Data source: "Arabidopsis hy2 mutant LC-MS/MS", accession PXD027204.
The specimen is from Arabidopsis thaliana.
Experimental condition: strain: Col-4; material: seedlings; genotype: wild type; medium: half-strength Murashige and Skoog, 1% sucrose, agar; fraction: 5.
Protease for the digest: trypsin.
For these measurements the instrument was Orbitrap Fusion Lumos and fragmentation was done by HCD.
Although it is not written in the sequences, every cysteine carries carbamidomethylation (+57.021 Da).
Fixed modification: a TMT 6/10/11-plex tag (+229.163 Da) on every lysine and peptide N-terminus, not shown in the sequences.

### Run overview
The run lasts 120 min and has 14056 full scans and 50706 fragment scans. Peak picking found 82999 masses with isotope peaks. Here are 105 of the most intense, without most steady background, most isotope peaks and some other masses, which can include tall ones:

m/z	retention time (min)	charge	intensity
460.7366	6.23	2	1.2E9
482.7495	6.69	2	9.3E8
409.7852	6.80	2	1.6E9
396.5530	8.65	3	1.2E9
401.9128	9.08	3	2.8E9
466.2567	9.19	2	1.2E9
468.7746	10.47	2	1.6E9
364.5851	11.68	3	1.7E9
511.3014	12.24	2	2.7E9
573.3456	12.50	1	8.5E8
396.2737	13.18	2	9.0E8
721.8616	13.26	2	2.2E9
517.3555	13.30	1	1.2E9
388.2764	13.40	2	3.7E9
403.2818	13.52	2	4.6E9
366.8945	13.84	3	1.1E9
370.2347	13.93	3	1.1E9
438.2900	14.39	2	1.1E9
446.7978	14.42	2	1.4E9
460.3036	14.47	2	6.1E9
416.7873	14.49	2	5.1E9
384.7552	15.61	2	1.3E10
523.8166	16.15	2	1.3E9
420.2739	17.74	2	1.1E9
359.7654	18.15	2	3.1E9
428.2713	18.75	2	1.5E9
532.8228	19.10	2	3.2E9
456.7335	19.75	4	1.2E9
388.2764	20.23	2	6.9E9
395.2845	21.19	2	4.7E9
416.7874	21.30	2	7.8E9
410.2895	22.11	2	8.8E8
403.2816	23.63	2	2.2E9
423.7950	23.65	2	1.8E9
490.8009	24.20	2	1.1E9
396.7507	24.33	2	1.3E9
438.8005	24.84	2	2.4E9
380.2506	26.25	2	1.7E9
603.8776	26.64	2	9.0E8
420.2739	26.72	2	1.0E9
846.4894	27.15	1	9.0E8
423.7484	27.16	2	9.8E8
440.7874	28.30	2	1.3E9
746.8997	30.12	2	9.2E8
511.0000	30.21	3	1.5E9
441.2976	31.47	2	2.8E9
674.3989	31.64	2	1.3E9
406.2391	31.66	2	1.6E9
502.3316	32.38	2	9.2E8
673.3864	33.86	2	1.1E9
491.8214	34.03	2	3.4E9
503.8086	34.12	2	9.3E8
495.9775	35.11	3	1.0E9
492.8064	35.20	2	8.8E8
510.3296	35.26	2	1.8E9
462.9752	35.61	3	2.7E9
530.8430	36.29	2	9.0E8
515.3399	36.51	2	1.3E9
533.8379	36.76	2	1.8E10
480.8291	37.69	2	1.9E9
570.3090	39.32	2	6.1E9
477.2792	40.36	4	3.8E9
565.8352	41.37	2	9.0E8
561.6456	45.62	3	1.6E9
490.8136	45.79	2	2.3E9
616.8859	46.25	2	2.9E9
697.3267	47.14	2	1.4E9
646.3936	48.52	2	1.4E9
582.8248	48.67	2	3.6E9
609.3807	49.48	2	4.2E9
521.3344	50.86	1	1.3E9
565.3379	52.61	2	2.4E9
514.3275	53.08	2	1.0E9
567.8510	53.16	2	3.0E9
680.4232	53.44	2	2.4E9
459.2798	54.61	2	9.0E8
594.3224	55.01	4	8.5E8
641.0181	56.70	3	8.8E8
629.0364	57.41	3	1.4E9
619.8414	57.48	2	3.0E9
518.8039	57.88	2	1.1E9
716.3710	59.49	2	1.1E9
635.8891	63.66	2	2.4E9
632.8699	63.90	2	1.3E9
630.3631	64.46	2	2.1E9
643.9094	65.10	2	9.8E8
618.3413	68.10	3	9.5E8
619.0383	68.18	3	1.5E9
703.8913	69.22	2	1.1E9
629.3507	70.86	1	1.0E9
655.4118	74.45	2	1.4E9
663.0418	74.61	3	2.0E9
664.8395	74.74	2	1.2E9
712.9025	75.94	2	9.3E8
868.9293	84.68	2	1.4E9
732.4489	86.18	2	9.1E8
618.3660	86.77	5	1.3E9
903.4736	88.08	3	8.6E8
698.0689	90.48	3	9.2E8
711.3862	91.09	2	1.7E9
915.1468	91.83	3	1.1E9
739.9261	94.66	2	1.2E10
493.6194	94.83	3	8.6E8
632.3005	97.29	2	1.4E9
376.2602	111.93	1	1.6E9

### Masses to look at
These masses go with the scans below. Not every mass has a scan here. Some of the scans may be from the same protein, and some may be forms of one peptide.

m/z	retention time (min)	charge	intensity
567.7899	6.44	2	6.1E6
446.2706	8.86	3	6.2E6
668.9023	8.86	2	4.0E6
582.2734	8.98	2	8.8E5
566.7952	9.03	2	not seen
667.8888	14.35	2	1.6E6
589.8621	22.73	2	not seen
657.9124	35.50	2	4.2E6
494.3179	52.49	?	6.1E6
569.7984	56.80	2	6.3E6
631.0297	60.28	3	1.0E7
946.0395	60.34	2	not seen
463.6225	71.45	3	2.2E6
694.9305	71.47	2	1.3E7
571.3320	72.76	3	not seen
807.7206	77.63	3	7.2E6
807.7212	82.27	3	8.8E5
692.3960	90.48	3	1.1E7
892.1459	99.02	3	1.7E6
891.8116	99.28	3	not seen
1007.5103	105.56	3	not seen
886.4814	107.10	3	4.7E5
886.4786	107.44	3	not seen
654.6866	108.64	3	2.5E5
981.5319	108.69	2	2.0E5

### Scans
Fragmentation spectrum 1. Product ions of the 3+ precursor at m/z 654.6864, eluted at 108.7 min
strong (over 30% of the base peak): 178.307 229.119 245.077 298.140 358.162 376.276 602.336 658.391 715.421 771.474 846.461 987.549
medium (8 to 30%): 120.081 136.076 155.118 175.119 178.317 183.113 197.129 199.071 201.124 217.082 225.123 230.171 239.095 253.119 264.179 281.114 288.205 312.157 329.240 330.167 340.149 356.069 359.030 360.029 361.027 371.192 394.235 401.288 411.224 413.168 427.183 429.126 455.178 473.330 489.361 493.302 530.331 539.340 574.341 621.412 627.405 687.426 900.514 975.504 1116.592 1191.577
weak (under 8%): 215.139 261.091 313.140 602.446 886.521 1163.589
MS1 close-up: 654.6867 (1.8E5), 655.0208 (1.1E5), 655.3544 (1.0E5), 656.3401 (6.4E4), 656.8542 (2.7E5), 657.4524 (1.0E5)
Assigned peaks: 715.421 = b5; 602.336 = b4; 987.549 = y8; 658.391 = y5; 771.474 = y6; 846.461 = b6; 1116.592 = y9; 230.171 = whole tag; 530.331 = y4; 1191.577 = b9; 687.426 = a5; 175.119 = y1; 312.157 = int(SEL-H2O); 900.514 = y7; 975.504 = b7; 401.288 = y3; 329.240 = b1; 330.167 = int(SEL); 574.341 = a4; 288.205 = y2; 371.192 = int(EIQ); 1163.589 = a9
Top candidate: VGSELMESEIQELLR, 99%
From: Calcium-dependent protein kinase 12 (CPK12, Q42396)

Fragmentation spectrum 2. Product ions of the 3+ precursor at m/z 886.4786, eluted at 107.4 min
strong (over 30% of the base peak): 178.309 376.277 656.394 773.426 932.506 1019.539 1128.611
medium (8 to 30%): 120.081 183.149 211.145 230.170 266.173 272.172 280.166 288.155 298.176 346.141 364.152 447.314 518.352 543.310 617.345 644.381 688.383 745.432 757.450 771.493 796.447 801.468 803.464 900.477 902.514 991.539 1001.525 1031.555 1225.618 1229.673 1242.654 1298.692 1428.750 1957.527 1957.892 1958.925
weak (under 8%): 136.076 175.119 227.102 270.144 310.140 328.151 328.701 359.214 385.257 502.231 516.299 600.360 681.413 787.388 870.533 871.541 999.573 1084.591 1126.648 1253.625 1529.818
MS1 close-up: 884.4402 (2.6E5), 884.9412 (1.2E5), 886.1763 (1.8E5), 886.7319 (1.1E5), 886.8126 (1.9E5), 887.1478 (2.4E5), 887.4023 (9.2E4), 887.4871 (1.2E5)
Assigned peaks: 1128.611 = y10; 1019.539 = b7; 656.394 = b4; 932.506 = b6; 1242.654 = y11; 543.310 = b3; 280.166 = int(SPI-H2O); 902.514 = y8; 688.383 = y6; 803.464 = b5; 120.081 = F immonium; 230.170 = whole tag; 1001.525 = y18++; 346.141 = int(FES-H2O); 1428.750 = y13; 183.149 = int(PI-CO); 617.345 = y5; 1031.555 = y9; 364.152 = int(FES); 991.539 = a7; 272.172 = y2; 298.176 = int(SPI); 1298.692 = b10-H2O; 1229.673 = b9; 1225.618 = y11-NH3; 211.145 = int(PI); 801.468 = y7; 328.151 = int(PET); 310.140 = int(PET-H2O); 227.102 = int(PE); 385.257 = y3; 1529.818 = b12; 175.119 = y1; 516.299 = y4
Top candidate: GQQIFESPISVNPETIATMLPR, 99%
From: SIT4 phosphatase-associated family protein (At3g45190, F4J5I0)

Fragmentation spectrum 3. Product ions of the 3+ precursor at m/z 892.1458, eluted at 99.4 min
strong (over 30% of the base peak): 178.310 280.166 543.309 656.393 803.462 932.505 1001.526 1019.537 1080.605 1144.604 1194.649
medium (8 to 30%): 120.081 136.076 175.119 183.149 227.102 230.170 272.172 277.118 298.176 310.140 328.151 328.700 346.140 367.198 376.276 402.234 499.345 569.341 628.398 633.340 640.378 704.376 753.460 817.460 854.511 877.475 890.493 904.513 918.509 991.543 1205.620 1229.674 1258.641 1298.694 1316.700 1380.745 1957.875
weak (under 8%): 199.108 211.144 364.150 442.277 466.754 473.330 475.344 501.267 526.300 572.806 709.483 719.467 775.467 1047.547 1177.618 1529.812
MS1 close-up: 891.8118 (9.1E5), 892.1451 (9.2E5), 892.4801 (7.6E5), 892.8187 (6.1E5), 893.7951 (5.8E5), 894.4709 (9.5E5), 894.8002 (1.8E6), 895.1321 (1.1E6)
Assigned peaks: 1019.537 = b7; 1080.605 = y10-CH4SO; 656.393 = b4; 932.505 = b6; 1144.604 = y10; 543.309 = b3; 280.166 = int(SPI-H2O); 803.462 = b5; 1001.526 = b7-H2O; 1194.649 = y11-CH4SO; 704.376 = y6; 854.511 = y8-CH4SO; 183.149 = int(PI-CO); 230.170 = whole tag; 640.378 = y6-CH4SO; 918.509 = y8; 1229.674 = b9; 120.081 = F immonium; 1298.694 = b10-H2O; 346.140 = int(FES-H2O); 298.176 = int(SPI); 628.398 = a4; 272.172 = y2; 1258.641 = y11; 991.543 = a7; 328.151 = int(PET); 817.460 = y7; 904.513 = a6; 227.102 = int(PE); 1380.745 = y13-CH4SO; 277.118 = int(FE); 310.140 = int(PET-H2O); 753.460 = y7-CH4SO; 175.119 = y1; 633.340 = y5; 1316.700 = b10; 569.341 = y5-CH4SO; 211.144 = int(PI); 1047.547 = y9; 199.108 = int(PE-CO); 1529.812 = b12; 572.806 = y10++; 364.150 = int(FES); 775.467 = a5
Top candidate: GQQIFESPISVNPETIATM(+15.99)LPR at M+1, 99%
From: SIT4 phosphatase-associated family protein (At3g45190, F4J5I0)

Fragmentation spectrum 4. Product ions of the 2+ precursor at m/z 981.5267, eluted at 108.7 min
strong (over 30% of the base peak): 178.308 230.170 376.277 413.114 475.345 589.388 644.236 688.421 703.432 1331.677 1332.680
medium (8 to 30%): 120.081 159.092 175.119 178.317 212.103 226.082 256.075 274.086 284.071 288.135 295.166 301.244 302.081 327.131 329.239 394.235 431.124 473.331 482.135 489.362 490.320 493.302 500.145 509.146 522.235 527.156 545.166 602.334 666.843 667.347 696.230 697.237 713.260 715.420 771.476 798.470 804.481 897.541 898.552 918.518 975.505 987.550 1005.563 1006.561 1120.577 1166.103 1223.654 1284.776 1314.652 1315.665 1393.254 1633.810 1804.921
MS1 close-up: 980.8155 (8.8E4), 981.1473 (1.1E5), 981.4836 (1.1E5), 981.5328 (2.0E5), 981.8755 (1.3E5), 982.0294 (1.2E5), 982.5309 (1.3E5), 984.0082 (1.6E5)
The same neutral mass as scan 1, in a different charge state and at about the same time. The peaks in common include that scan's b1, b4, b5, b7, y1, y6 and y8.
Assigned peaks: 230.170 = whole tag; 175.119 = y1; 329.239 = b1; 301.244 = a1; 602.334 = b4; 1633.810 = y14; 715.420 = b5; 987.550 = y8; 771.476 = y6; 975.505 = b7
Top candidate: VGSELMESEIQELLR, 90%
From: Calcium-dependent protein kinase 12 (CPK12, Q42396)

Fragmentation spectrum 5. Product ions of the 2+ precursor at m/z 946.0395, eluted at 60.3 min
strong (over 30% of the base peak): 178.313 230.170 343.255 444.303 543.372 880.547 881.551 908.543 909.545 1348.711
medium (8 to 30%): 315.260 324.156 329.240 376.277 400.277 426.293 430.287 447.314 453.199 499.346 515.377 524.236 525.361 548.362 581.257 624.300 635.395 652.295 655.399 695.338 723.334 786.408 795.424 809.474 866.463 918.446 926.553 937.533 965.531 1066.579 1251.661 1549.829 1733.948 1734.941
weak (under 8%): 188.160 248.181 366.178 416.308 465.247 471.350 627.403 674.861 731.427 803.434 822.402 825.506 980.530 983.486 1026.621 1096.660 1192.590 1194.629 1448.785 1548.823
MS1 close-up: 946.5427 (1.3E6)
Assigned peaks: 1348.711 = y12; 444.303 = b2; 909.545 = b8-H2O isotope; 908.543 = b8-H2O; 230.170 = whole tag; 543.372 = b3; 343.255 = b1; 376.277 = y1; 866.463 = y6; 515.377 = a3; 795.424 = y5; 430.287 = y2-NH3; 525.361 = b3-H2O; 315.260 = a1; 447.314 = y2; 426.293 = b2-H2O; 548.362 = y3; 635.395 = y4; 1549.829 = y14 isotope; 1066.579 = y8; 965.531 = y7; 926.553 = b8; 1251.661 = y11; 937.533 = p-NH3++; 674.861 = y12++; 1194.629 = y10; 416.308 = a2; 1548.823 = y14; 825.506 = b7; 1096.660 = b10
Top candidate: LTVPGGATVACSTAK, 99%
From: Asparagine synthetase [glutamine-hydrolyzing] 1 (ASN1, P49078)

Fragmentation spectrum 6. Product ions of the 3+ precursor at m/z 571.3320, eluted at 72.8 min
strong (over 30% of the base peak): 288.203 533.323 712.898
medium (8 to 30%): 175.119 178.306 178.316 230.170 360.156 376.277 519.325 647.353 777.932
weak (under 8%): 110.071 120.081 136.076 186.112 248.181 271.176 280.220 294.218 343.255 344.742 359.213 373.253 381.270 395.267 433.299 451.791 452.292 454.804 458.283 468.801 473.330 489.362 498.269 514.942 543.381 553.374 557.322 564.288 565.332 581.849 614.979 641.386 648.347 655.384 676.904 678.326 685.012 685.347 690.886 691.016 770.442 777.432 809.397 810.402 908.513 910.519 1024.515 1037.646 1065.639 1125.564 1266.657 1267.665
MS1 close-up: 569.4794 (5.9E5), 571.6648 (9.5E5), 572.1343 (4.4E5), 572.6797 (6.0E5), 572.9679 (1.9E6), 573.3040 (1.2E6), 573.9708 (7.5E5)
Assigned peaks: 288.203 = y2; 712.898 = b8++; 533.323 = b5++; 175.119 = y1; 230.170 = whole tag; 360.156 = int(PFD); 647.353 = y5; 581.849 = b6++; 1065.639 = b5; 468.801 = b4++; 120.081 = F immonium; 395.267 = b3++; 271.176 = y2-NH3; 655.384 = b7++; 344.742 = b2++; 565.332 = p-H2O+++; 1125.564 = y9; 294.218 = b1++; 1037.646 = a5; 1024.515 = y8
Top candidate: KTTFEPFDIR, 99%
From: Probable glycosyltransferase STELLO2 (STL2, Q9SCN0)

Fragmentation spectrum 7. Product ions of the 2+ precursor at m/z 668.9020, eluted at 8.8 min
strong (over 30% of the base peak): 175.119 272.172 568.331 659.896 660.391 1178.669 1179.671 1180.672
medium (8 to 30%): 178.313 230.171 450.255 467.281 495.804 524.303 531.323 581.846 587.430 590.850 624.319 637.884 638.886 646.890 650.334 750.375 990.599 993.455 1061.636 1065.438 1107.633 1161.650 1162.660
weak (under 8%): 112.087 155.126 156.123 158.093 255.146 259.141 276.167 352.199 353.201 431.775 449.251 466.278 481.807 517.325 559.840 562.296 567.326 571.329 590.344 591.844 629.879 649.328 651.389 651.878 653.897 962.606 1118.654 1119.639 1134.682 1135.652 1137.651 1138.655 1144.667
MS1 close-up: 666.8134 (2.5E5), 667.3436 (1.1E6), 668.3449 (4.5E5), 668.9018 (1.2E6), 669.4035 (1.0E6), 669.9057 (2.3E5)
Assigned peaks: 660.391 = p-NH3++; 175.119 = y1; 659.896 = p-H2O++; 230.171 = whole tag; 495.804 = b5++; 750.375 = y7; 581.846 = b7++; 531.323 = b6++; 1061.636 = b6; 587.430 = b1; 990.599 = b5; 649.328 = y6; 158.093 = y1-NH3; 431.775 = b4++; 259.141 = y2-NH3; 1144.667 = b7-H2O; 962.606 = a5; 562.296 = y5; 276.167 = y2; 112.087 = R-NH3 immonium
Top candidate: KTSSQATR, 99%
From: hypothetical protein (AXX17_At3g07080, A0A384KNS6)

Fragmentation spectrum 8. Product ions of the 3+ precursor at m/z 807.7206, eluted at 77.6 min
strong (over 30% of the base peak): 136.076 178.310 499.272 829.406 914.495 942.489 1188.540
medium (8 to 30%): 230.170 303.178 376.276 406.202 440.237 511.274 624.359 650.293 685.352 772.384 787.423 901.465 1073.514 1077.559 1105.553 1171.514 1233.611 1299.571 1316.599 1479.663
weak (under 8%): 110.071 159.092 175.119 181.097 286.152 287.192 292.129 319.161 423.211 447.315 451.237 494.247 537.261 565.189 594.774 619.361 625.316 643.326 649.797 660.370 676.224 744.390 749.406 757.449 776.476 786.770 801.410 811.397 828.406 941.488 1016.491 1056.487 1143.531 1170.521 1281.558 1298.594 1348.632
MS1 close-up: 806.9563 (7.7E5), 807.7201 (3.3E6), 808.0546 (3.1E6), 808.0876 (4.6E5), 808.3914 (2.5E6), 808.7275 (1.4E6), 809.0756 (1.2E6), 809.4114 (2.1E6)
Assigned peaks: 829.406 = b6; 942.489 = b7; 136.076 = Y immonium; 1188.540 = y10; 499.272 = b3; 914.495 = a7; 511.274 = y4; 901.465 = y7; 1073.514 = y9; 1105.553 = b8; 624.359 = y5; 1316.599 = y11; 1299.571 = y11-NH3; 772.384 = b5; 440.237 = y3; 685.352 = b4; 787.423 = y6; 1479.663 = y12; 303.178 = y2; 1233.611 = b9; 1171.514 = y10-NH3; 650.293 = y11-NH3++; 1077.559 = a8; 230.170 = whole tag; 292.129 = int(YQ); 175.119 = y1; 159.092 = W immonium; 537.261 = y9++; 1016.491 = y8; 649.797 = y11-H2O++; 801.410 = a6; 744.390 = a5; 423.211 = y3-NH3; 1348.632 = b10; 594.774 = y10++; 494.247 = y4-NH3; 811.397 = b6-H2O; 110.071 = H immonium; 287.192 = b1; 1056.487 = y9-NH3; 1170.521 = y10-H2O; 451.237 = y7++; 286.152 = y2-NH3; 1298.594 = y11-H2O
Top candidate: GPDWSGLYQN(+0.98)GDNYLAHQR, 99%
From: Asparagine synthetase [glutamine-hydrolyzing] 1 (ASN1, P49078)

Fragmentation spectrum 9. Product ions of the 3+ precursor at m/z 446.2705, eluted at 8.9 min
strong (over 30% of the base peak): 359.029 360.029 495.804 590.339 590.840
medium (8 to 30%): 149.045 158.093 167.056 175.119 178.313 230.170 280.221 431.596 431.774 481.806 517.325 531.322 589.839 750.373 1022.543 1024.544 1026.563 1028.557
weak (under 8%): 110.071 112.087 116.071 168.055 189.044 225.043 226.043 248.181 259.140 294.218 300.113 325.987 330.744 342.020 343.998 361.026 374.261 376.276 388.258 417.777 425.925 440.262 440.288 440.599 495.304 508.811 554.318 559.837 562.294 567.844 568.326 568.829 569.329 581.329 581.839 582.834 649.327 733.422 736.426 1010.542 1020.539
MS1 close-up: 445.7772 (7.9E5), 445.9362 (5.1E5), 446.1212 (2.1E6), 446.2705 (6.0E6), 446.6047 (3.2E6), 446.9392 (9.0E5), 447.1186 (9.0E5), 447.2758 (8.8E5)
Same neutral mass as scan 7, at another charge and at about the same time. Recurring here: that scan's b4++, b5++, b6++, y1, y5, y6 and y7.
Assigned peaks: 495.804 = b5++; 175.119 = y1; 230.170 = whole tag; 531.322 = b6++; 431.774 = b4++; 750.373 = y7; 158.093 = y1-NH3; 649.327 = y6; 562.294 = y5; 294.218 = b1++; 440.599 = p-NH3+++; 112.087 = R-NH3 immonium; 388.258 = b3++; 259.140 = y2-NH3; 440.262 = p-H2O+++
Top candidate: KTSSQATR, 99%
From: hypothetical protein (AXX17_At3g07080, A0A384KNS6)

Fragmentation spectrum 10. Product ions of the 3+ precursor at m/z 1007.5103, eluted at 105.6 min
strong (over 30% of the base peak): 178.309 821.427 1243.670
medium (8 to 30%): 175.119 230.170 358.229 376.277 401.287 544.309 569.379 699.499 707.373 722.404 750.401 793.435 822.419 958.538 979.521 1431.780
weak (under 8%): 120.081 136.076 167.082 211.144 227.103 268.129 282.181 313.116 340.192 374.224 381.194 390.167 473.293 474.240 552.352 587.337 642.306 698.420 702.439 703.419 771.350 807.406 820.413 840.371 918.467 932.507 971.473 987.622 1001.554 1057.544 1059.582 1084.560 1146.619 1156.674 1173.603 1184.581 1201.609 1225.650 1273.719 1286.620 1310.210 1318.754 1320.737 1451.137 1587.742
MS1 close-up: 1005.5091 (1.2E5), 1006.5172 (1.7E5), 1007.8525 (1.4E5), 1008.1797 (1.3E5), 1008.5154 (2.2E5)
Assigned peaks: 1243.670 = y11; 958.538 = y8; 569.379 = y5; 707.373 = b3; 175.119 = y1; 230.170 = whole tag; 544.309 = b2; 358.229 = b1; 136.076 = Y immonium; 771.350 = int(PPWFNE); 120.081 = F immonium; 1173.603 = a7; 1146.619 = y10; 1201.609 = b7; 1225.650 = y11-H2O; 918.467 = b5; 698.420 = y6; 642.306 = int(PPWFN); 1059.582 = y9; 211.144 = int(PL); 552.352 = y5-NH3; 227.103 = int(EP); 381.194 = int(PPW); 282.181 = int(PLA); 390.167 = int(PYE); 1184.581 = b7-NH3
Top candidate: QWYNPPWFNESVPSTPYEPLAIR, 99%
From: Asparagine synthetase [glutamine-hydrolyzing] 1 (ASN1, P49078)

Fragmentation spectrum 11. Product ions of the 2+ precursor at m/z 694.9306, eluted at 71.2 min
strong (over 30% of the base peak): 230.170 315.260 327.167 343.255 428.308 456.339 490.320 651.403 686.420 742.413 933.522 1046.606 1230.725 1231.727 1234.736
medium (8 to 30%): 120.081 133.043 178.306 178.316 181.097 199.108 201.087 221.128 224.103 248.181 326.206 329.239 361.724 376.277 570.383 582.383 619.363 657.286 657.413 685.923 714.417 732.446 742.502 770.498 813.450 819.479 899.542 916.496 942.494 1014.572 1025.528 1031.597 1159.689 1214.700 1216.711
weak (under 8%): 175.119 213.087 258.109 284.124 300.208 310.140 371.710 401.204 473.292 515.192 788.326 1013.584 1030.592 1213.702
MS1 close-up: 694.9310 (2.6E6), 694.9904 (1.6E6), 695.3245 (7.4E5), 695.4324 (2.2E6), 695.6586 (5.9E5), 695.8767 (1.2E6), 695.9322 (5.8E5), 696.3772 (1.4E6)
Assigned peaks: 230.170 = whole tag; 343.255 = b1; 686.420 = p-NH3++; 1046.606 = y7; 933.522 = y6; 490.320 = y2; 456.339 = b2; 315.260 = a1; 376.277 = y1; 619.363 = y3; 819.479 = y5; 685.923 = p-H2O++; 570.383 = b3; 657.413 = b4; 899.542 = b6; 770.498 = b5; 732.446 = y4; 742.502 = a5; 916.496 = y6-NH3; 473.292 = y2-NH3; 1013.584 = b7
Top candidate: LLNSIENK, 99%
From: Probable plastid-lipid-associated protein 9, chloroplastic (PAP9, Q9M2P7)

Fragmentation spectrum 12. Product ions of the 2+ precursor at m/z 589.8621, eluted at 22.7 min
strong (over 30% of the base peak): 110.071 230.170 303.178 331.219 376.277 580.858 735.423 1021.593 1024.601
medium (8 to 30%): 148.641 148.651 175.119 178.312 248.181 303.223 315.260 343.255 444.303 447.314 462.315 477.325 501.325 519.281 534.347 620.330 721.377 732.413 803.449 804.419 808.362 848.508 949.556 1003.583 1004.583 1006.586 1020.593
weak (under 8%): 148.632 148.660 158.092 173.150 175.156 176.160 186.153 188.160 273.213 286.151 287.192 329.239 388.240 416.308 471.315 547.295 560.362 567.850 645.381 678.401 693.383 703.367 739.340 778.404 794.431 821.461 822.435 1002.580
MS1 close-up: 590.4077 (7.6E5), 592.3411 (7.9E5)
Assigned peaks: 230.170 = whole tag; 376.277 = y1; 580.858 = p-H2O++; 331.219 = b1; 735.423 = y6; 848.508 = y7; 444.303 = b2; 303.223 = a1; 447.314 = y2; 501.325 = b3; 803.449 = b7; 534.347 = y3; 732.413 = b6; 416.308 = a2; 678.401 = y5; 645.381 = b5
Top candidate: TLGSGSAK, 99%
From: Probable histone H2A.1 (At1g51060, Q9C681)

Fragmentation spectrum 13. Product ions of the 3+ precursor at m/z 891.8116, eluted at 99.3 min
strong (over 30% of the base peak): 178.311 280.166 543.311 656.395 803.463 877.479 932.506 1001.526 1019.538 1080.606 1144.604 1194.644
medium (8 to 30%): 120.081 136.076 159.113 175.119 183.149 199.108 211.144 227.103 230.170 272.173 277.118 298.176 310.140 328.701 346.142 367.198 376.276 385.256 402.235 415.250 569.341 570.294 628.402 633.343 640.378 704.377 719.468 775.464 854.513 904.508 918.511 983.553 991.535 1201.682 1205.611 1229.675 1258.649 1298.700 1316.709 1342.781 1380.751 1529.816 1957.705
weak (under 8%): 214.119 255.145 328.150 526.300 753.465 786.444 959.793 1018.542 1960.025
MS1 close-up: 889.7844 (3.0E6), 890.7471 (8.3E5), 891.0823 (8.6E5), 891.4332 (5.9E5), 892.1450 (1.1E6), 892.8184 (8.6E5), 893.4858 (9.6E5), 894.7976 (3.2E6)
Compared with scan 2, the neutral mass is about 16.00 Da heavier. Shared peaks include that scan's b5, b6, b7, b9, b12, y1, y2 and y3. Shifted by that mass: scan 2's y5 to 633.343, y6 to 704.377, y8 to 918.511, y10 to 1144.604, y11 to 1258.649.
Assigned peaks: 1019.538 = b7; 1080.606 = y10-CH4SO; 656.395 = b4; 932.506 = b6; 1144.604 = y10; 280.166 = int(SPI-H2O); 543.311 = b3; 803.463 = b5; 1001.526 = b7-H2O; 1194.644 = y11-CH4SO; 230.170 = whole tag; 704.377 = y6; 854.513 = y8-CH4SO; 183.149 = int(PI-CO); 918.511 = y8; 298.176 = int(SPI); 1258.649 = y11; 640.378 = y6-CH4SO; 1229.675 = b9; 120.081 = F immonium; 904.508 = a6; 1380.751 = y13-CH4SO; 1298.700 = b10-H2O; 227.103 = int(PE); 628.402 = a4; 272.173 = y2; 1529.816 = b12; 211.144 = int(PI); 277.118 = int(FE); 1316.709 = b10; 633.343 = y5; 310.140 = int(PET-H2O); 775.464 = a5; 199.108 = int(PE-CO); 1201.682 = a9; 983.553 = y9-CH4SO; 569.341 = y5-CH4SO; 415.250 = b2; 385.256 = y3; 175.119 = y1; 753.465 = y7-CH4SO; 328.150 = int(PET); 214.119 = int(VN); 786.444 = b5-NH3; 255.145 = y2-NH3
Top candidate: GQQIFESPISVNPETIATM(+15.99)LPR, 99%
From: SIT4 phosphatase-associated family protein (At3g45190, F4J5I0)

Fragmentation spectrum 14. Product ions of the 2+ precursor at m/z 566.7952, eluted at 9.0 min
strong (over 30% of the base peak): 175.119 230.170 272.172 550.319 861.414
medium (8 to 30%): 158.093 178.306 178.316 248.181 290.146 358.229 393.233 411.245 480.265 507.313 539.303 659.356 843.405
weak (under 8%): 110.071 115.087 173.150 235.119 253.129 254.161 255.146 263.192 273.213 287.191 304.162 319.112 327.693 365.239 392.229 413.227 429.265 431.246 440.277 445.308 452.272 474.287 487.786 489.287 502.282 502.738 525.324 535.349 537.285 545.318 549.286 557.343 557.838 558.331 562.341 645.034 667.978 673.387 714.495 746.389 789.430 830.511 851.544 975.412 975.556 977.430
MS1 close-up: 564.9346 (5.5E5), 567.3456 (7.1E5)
Assigned peaks: 272.172 = y2; 861.414 = b6; 175.119 = y1; 230.170 = whole tag; 843.405 = b6-H2O; 358.229 = b1; 659.356 = b4; 158.093 = y1-NH3; 255.146 = y2-NH3; 429.265 = b2; 746.389 = b5; 254.161 = y2-H2O
Top candidate: QATESDPR, 85%
From: Imidazoleglycerol-phosphate dehydratase 2, chloroplastic (HISN5B, O23346)

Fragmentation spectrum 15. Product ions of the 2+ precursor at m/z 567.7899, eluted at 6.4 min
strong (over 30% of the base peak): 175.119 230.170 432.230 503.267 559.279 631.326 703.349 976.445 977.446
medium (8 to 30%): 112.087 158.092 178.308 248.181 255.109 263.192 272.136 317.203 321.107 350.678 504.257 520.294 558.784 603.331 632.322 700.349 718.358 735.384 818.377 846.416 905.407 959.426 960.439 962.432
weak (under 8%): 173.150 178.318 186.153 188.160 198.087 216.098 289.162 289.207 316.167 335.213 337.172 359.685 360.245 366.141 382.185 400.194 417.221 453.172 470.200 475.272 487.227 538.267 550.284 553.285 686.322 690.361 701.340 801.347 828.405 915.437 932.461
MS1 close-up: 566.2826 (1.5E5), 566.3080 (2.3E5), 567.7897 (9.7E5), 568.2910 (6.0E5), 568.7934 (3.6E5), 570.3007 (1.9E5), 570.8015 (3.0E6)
Assigned peaks: 703.349 = y6; 432.230 = b2; 631.326 = b4; 175.119 = y1; 230.170 = whole tag; 503.267 = b3; 559.279 = p-NH3++; 558.784 = p-H2O++; 272.136 = y2-NH3; 718.358 = b5; 846.416 = b6; 818.377 = y7; 603.331 = a4; 158.092 = y1-NH3; 317.203 = b1; 700.349 = b5-H2O; 504.257 = y4; 112.087 = R-NH3 immonium; 289.207 = a1; 487.227 = y4-NH3; 216.098 = int(QS); 289.162 = y2; 828.405 = b6-H2O; 690.361 = a5; 686.322 = y6-NH3; 475.272 = a3; 417.221 = y3; 801.347 = y7-NH3; 198.087 = int(QS-H2O); 400.194 = y3-NH3
Top candidate: SDAQSQNR, 99%
From: Small ribosomal subunit protein uS15c (At1g15810, A0A654EFC9)

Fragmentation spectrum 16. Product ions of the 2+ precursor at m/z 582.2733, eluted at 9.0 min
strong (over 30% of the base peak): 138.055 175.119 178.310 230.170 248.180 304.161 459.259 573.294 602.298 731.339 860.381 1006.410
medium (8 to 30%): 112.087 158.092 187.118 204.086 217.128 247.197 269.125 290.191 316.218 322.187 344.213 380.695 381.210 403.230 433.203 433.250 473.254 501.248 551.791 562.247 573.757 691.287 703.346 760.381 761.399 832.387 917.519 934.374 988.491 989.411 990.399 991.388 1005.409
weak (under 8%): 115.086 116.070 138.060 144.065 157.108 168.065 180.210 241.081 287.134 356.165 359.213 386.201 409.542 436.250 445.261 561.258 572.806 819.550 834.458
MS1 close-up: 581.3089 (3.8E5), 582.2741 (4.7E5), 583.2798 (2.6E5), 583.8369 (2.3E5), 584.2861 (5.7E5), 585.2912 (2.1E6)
Assigned peaks: 175.119 = y1; 304.161 = y2; 860.381 = b5; 731.339 = b4; 230.170 = whole tag; 602.298 = b3; 691.287 = y5; 832.387 = a5; 158.092 = y1-NH3; 562.247 = y4; 473.254 = b2; 703.346 = a4; 433.203 = y3; 112.087 = R-NH3 immonium; 573.757 = p-NH3++; 344.213 = b1; 316.218 = a1; 445.261 = a2; 287.134 = y2-NH3; 157.108 = y1-H2O
Top candidate: NEEEEER, 99%
From: Mechanosensitive ion channel protein 6 (MSL6, Q9SYM1)

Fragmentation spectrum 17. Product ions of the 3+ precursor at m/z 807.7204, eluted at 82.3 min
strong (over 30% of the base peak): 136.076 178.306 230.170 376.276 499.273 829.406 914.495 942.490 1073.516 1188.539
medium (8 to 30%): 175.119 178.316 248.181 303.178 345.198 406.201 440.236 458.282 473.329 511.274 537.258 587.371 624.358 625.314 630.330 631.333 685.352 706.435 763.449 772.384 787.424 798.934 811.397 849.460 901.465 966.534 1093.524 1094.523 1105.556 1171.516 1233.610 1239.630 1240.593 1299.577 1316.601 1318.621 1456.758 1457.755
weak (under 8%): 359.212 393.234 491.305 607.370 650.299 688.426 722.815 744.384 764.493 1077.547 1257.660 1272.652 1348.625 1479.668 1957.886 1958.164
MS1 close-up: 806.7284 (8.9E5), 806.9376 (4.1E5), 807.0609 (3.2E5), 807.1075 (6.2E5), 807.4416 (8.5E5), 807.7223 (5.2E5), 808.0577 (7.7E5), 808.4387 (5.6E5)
Same precursor as scan 8, but 5 min later. The peaks in common include that scan's y5, y6, y7, y9, y9++, y10, y11 and y12.
Assigned peaks: 829.406 = b6; 942.490 = b7; 136.076 = Y immonium; 1188.539 = y10; 230.170 = whole tag; 914.495 = a7; 1073.516 = y9; 499.273 = b3; 901.465 = y7; 511.274 = y4; 624.358 = y5; 1316.601 = y11; 1299.577 = y11-NH3; 1105.556 = b8; 303.178 = y2; 440.236 = y3; 787.424 = y6; 772.384 = b5; 1233.610 = b9; 685.352 = b4; 1171.516 = y10-NH3; 175.119 = y1; 537.258 = y9++; 811.397 = b6-H2O; 744.384 = a5; 1479.668 = y12
Top candidate: GPDWSGLYQN(+0.98)GDNYLAHQR, 99%
From: Asparagine synthetase [glutamine-hydrolyzing] 1 (ASN1, P49078)

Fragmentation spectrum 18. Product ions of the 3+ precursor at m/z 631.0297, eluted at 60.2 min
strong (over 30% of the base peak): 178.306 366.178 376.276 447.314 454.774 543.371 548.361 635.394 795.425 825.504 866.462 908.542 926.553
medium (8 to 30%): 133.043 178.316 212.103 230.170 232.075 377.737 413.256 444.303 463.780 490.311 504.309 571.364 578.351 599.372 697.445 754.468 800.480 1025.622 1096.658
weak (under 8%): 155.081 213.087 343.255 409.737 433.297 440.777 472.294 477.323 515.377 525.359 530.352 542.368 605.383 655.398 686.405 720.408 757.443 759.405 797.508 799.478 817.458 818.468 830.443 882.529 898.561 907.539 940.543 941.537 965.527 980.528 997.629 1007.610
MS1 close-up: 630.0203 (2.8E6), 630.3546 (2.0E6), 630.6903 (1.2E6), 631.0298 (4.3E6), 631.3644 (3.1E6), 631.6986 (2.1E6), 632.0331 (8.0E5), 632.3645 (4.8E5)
The same neutral mass as scan 5, at another charge and at about the same time. Shared peaks include that scan's b10, y1, y2, y3, y4, y5, y6 and y7.
Assigned peaks: 543.371 = b3; 908.542 = b8-H2O; 447.314 = y2; 795.425 = y5; 376.276 = y1; 635.394 = y4; 866.462 = y6; 548.361 = y3; 825.504 = b7; 926.553 = b8; 754.468 = b6; 230.170 = whole tag; 1025.622 = b9; 1096.658 = b10; 444.303 = b2; 697.445 = b5; 133.043 = C(cam) immonium; 232.075 = int(AC); 212.103 = int(PGG); 965.527 = y7; 155.081 = int(PG); 343.255 = b1; 898.561 = a8; 525.359 = b3-H2O; 515.377 = a3; 797.508 = a7; 530.352 = y3-H2O; 997.629 = a9; 1007.610 = b9-H2O
Top candidate: LTVPGGATVACSTAK, 99%
From: Asparagine synthetase [glutamine-hydrolyzing] 1 (ASN1, P49078)
Another precursor seems to contribute: IEVIDASNPDQTK [z=3] - 472.294 = b2; 477.323 = y2; 571.364 = b3; 605.383 = y3; 720.408 = y4; 799.478 = b5; 817.458 = y5

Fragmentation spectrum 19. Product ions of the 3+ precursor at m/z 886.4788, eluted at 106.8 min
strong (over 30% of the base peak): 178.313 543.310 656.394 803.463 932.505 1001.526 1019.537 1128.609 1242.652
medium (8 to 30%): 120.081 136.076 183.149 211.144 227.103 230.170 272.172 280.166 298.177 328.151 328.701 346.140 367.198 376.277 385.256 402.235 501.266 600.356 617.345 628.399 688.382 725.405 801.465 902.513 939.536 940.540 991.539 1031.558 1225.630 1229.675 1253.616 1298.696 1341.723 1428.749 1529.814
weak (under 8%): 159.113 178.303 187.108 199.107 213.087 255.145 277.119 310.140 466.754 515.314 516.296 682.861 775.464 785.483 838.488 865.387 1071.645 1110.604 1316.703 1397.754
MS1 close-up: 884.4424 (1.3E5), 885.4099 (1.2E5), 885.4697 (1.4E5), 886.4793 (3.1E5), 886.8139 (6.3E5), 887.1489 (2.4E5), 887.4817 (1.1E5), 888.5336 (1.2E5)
Same precursor as scan 2. Recurring here: scan 2's y6, y7, y8, y9, y10, y11, y13 and y18++.
Assigned peaks: 1128.609 = y10; 1019.537 = b7; 656.394 = b4; 932.505 = b6; 1242.652 = y11; 803.463 = b5; 1001.526 = y18++; 543.310 = b3; 280.166 = int(SPI-H2O); 902.513 = y8; 688.382 = y6; 120.081 = F immonium; 183.149 = int(PI-CO); 230.170 = whole tag; 617.345 = y5; 272.172 = y2; 1229.675 = b9; 1428.749 = y13; 801.465 = y7; 385.256 = y3; 298.177 = int(SPI); 1298.696 = b10-H2O; 227.103 = int(PE); 1225.630 = y11-NH3; 1031.558 = y9; 991.539 = a7; 211.144 = int(PI); 328.151 = int(PET); 1341.723 = y12; 628.399 = a4; 1529.814 = b12; 516.296 = y4; 199.107 = int(PE-CO); 515.314 = a3; 255.145 = y2-NH3; 310.140 = int(PET-H2O); 775.464 = a5; 1316.703 = b10; 187.108 = int(SV); 1110.604 = y10-H2O; 277.119 = int(FE); 159.113 = int(SV-CO); 1397.754 = b11-H2O
Top candidate: GQQIFESPISVNPETIATMLPR, 99%
From: SIT4 phosphatase-associated family protein (At3g45190, F4J5I0)

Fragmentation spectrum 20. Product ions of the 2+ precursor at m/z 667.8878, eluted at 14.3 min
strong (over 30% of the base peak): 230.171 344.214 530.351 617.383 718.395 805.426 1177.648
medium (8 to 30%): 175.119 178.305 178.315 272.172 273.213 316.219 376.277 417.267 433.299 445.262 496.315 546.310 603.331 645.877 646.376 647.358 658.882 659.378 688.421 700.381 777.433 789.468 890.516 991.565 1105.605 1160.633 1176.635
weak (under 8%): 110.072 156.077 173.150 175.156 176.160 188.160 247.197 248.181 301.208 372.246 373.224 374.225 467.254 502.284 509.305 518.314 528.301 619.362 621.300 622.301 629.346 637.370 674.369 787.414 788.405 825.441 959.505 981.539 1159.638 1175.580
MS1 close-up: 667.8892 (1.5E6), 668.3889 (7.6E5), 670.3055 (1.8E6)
Assigned peaks: 530.351 = y3; 230.171 = whole tag; 805.426 = b6; 718.395 = b5; 617.383 = y4; 344.214 = b1; 376.277 = y1; 647.358 = b4; 546.310 = b3; 688.421 = y5; 789.468 = y6; 890.516 = y7; 445.262 = b2; 659.378 = p-NH3++; 991.565 = y8; 658.882 = p-H2O++; 417.267 = a2; 316.219 = a1; 777.433 = a6; 433.299 = y2; 700.381 = b5-H2O; 787.414 = b6-H2O; 629.346 = b4-H2O; 518.314 = a3; 619.362 = a4; 959.505 = b8; 788.405 = b6-NH3; 528.301 = b3-H2O
Top candidate: NTTTASPGK, 99%
From: SIT4 phosphatase-associated family protein (At3g45190, F4J5I0)

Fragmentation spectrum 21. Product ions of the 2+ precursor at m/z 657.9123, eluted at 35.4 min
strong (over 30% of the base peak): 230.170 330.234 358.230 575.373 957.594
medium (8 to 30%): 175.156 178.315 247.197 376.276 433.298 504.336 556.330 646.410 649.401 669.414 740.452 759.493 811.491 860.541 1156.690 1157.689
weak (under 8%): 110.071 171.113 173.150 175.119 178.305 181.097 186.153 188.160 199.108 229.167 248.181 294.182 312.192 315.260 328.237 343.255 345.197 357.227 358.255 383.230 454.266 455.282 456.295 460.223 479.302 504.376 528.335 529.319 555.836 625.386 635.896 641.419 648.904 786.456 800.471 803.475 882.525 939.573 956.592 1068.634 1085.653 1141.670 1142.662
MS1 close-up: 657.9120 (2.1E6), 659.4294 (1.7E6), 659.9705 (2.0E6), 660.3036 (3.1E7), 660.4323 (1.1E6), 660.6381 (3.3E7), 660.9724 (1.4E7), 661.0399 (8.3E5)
Assigned peaks: 358.230 = b1; 957.594 = y8; 230.170 = whole tag; 330.234 = a1; 575.373 = y4; 433.298 = y2; 504.336 = y3; 646.410 = y5; 376.276 = y1; 740.452 = b5; 759.493 = y6; 649.401 = p-NH3++; 669.414 = b4; 556.330 = b3; 811.491 = b6; 860.541 = y7; 882.525 = b7; 383.230 = int(PTLA); 199.108 = int(PT); 641.419 = a4; 454.266 = int(PTLAA); 312.192 = int(PTL); 294.182 = int(PTL-H2O); 479.302 = y8++; 528.335 = a3; 648.904 = p-H2O++; 181.097 = int(PT-H2O); 171.113 = int(PT-CO); 455.282 = b2
Top candidate: QPTLAAAGK, 99%
From: SIT4 phosphatase-associated family protein (At3g45190, F4J5I0)

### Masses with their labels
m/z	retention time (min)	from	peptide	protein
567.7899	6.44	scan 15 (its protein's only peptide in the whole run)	SDAQSQNR	Small ribosomal subunit protein uS15c (A0A654EFC9) (rests on one peptide)
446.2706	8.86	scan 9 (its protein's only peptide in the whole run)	KTSSQATR	hypothetical protein (A0A384KNS6) (rests on one peptide)
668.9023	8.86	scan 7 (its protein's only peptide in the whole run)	KTSSQATR	hypothetical protein (A0A384KNS6) (rests on one peptide)
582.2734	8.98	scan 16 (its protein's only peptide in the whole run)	NEEEEER	MSL6 (rests on one peptide)
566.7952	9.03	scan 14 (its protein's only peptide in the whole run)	QATESDPR	HISN5B (rests on one peptide)
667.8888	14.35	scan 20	NTTTASPGK	SIT4 phosphatase-associated family protein (F4J5I0)
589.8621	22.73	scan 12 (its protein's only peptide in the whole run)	TLGSGSAK	At1g51060 (rests on one peptide)
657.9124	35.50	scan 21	QPTLAAAGK	SIT4 phosphatase-associated family protein (F4J5I0)
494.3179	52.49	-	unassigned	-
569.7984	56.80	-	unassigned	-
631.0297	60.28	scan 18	LTVPGGATVACSTAK	ASN1
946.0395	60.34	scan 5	LTVPGGATVACSTAK	ASN1
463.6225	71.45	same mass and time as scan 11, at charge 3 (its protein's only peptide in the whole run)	LLNSIENK	PAP9 (rests on one peptide)
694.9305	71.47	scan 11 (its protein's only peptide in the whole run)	LLNSIENK	PAP9 (rests on one peptide)
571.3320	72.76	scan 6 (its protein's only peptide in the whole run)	KTTFEPFDIR	STL2 (rests on one peptide)
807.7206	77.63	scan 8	GPDWSGLYQN(+0.98)GDNYLAHQR	ASN1
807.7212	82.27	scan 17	GPDWSGLYQN(+0.98)GDNYLAHQR	ASN1
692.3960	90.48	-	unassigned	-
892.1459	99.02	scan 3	GQQIFESPISVNPETIATM(+15.99)LPR at M+1	SIT4 phosphatase-associated family protein (F4J5I0)
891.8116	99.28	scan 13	GQQIFESPISVNPETIATM(+15.99)LPR	SIT4 phosphatase-associated family protein (F4J5I0)
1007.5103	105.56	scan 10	QWYNPPWFNESVPSTPYEPLAIR	ASN1
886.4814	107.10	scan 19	GQQIFESPISVNPETIATMLPR	SIT4 phosphatase-associated family protein (F4J5I0)
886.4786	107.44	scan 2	GQQIFESPISVNPETIATMLPR	SIT4 phosphatase-associated family protein (F4J5I0)
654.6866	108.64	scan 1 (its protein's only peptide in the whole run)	VGSELMESEIQELLR	CPK12 (rests on one peptide)
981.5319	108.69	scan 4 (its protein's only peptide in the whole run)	VGSELMESEIQELLR	CPK12 (rests on one peptide)

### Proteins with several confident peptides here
- Scans 2, 3, 13, 19, 20 and 21: 3 peptides of SIT4 phosphatase-associated family protein (At3g45190, F4J5I0). These scans cover residues 283-304, 427-435 and 755-763 of its 789 residues.
- Scans 5, 8, 10, 17 and 18: 3 peptides of Asparagine synthetase [glutamine-hydrolyzing] 1 (ASN1, P49078). These scans cover residues 32-50, 189-211 and 513-527 of its 584 residues.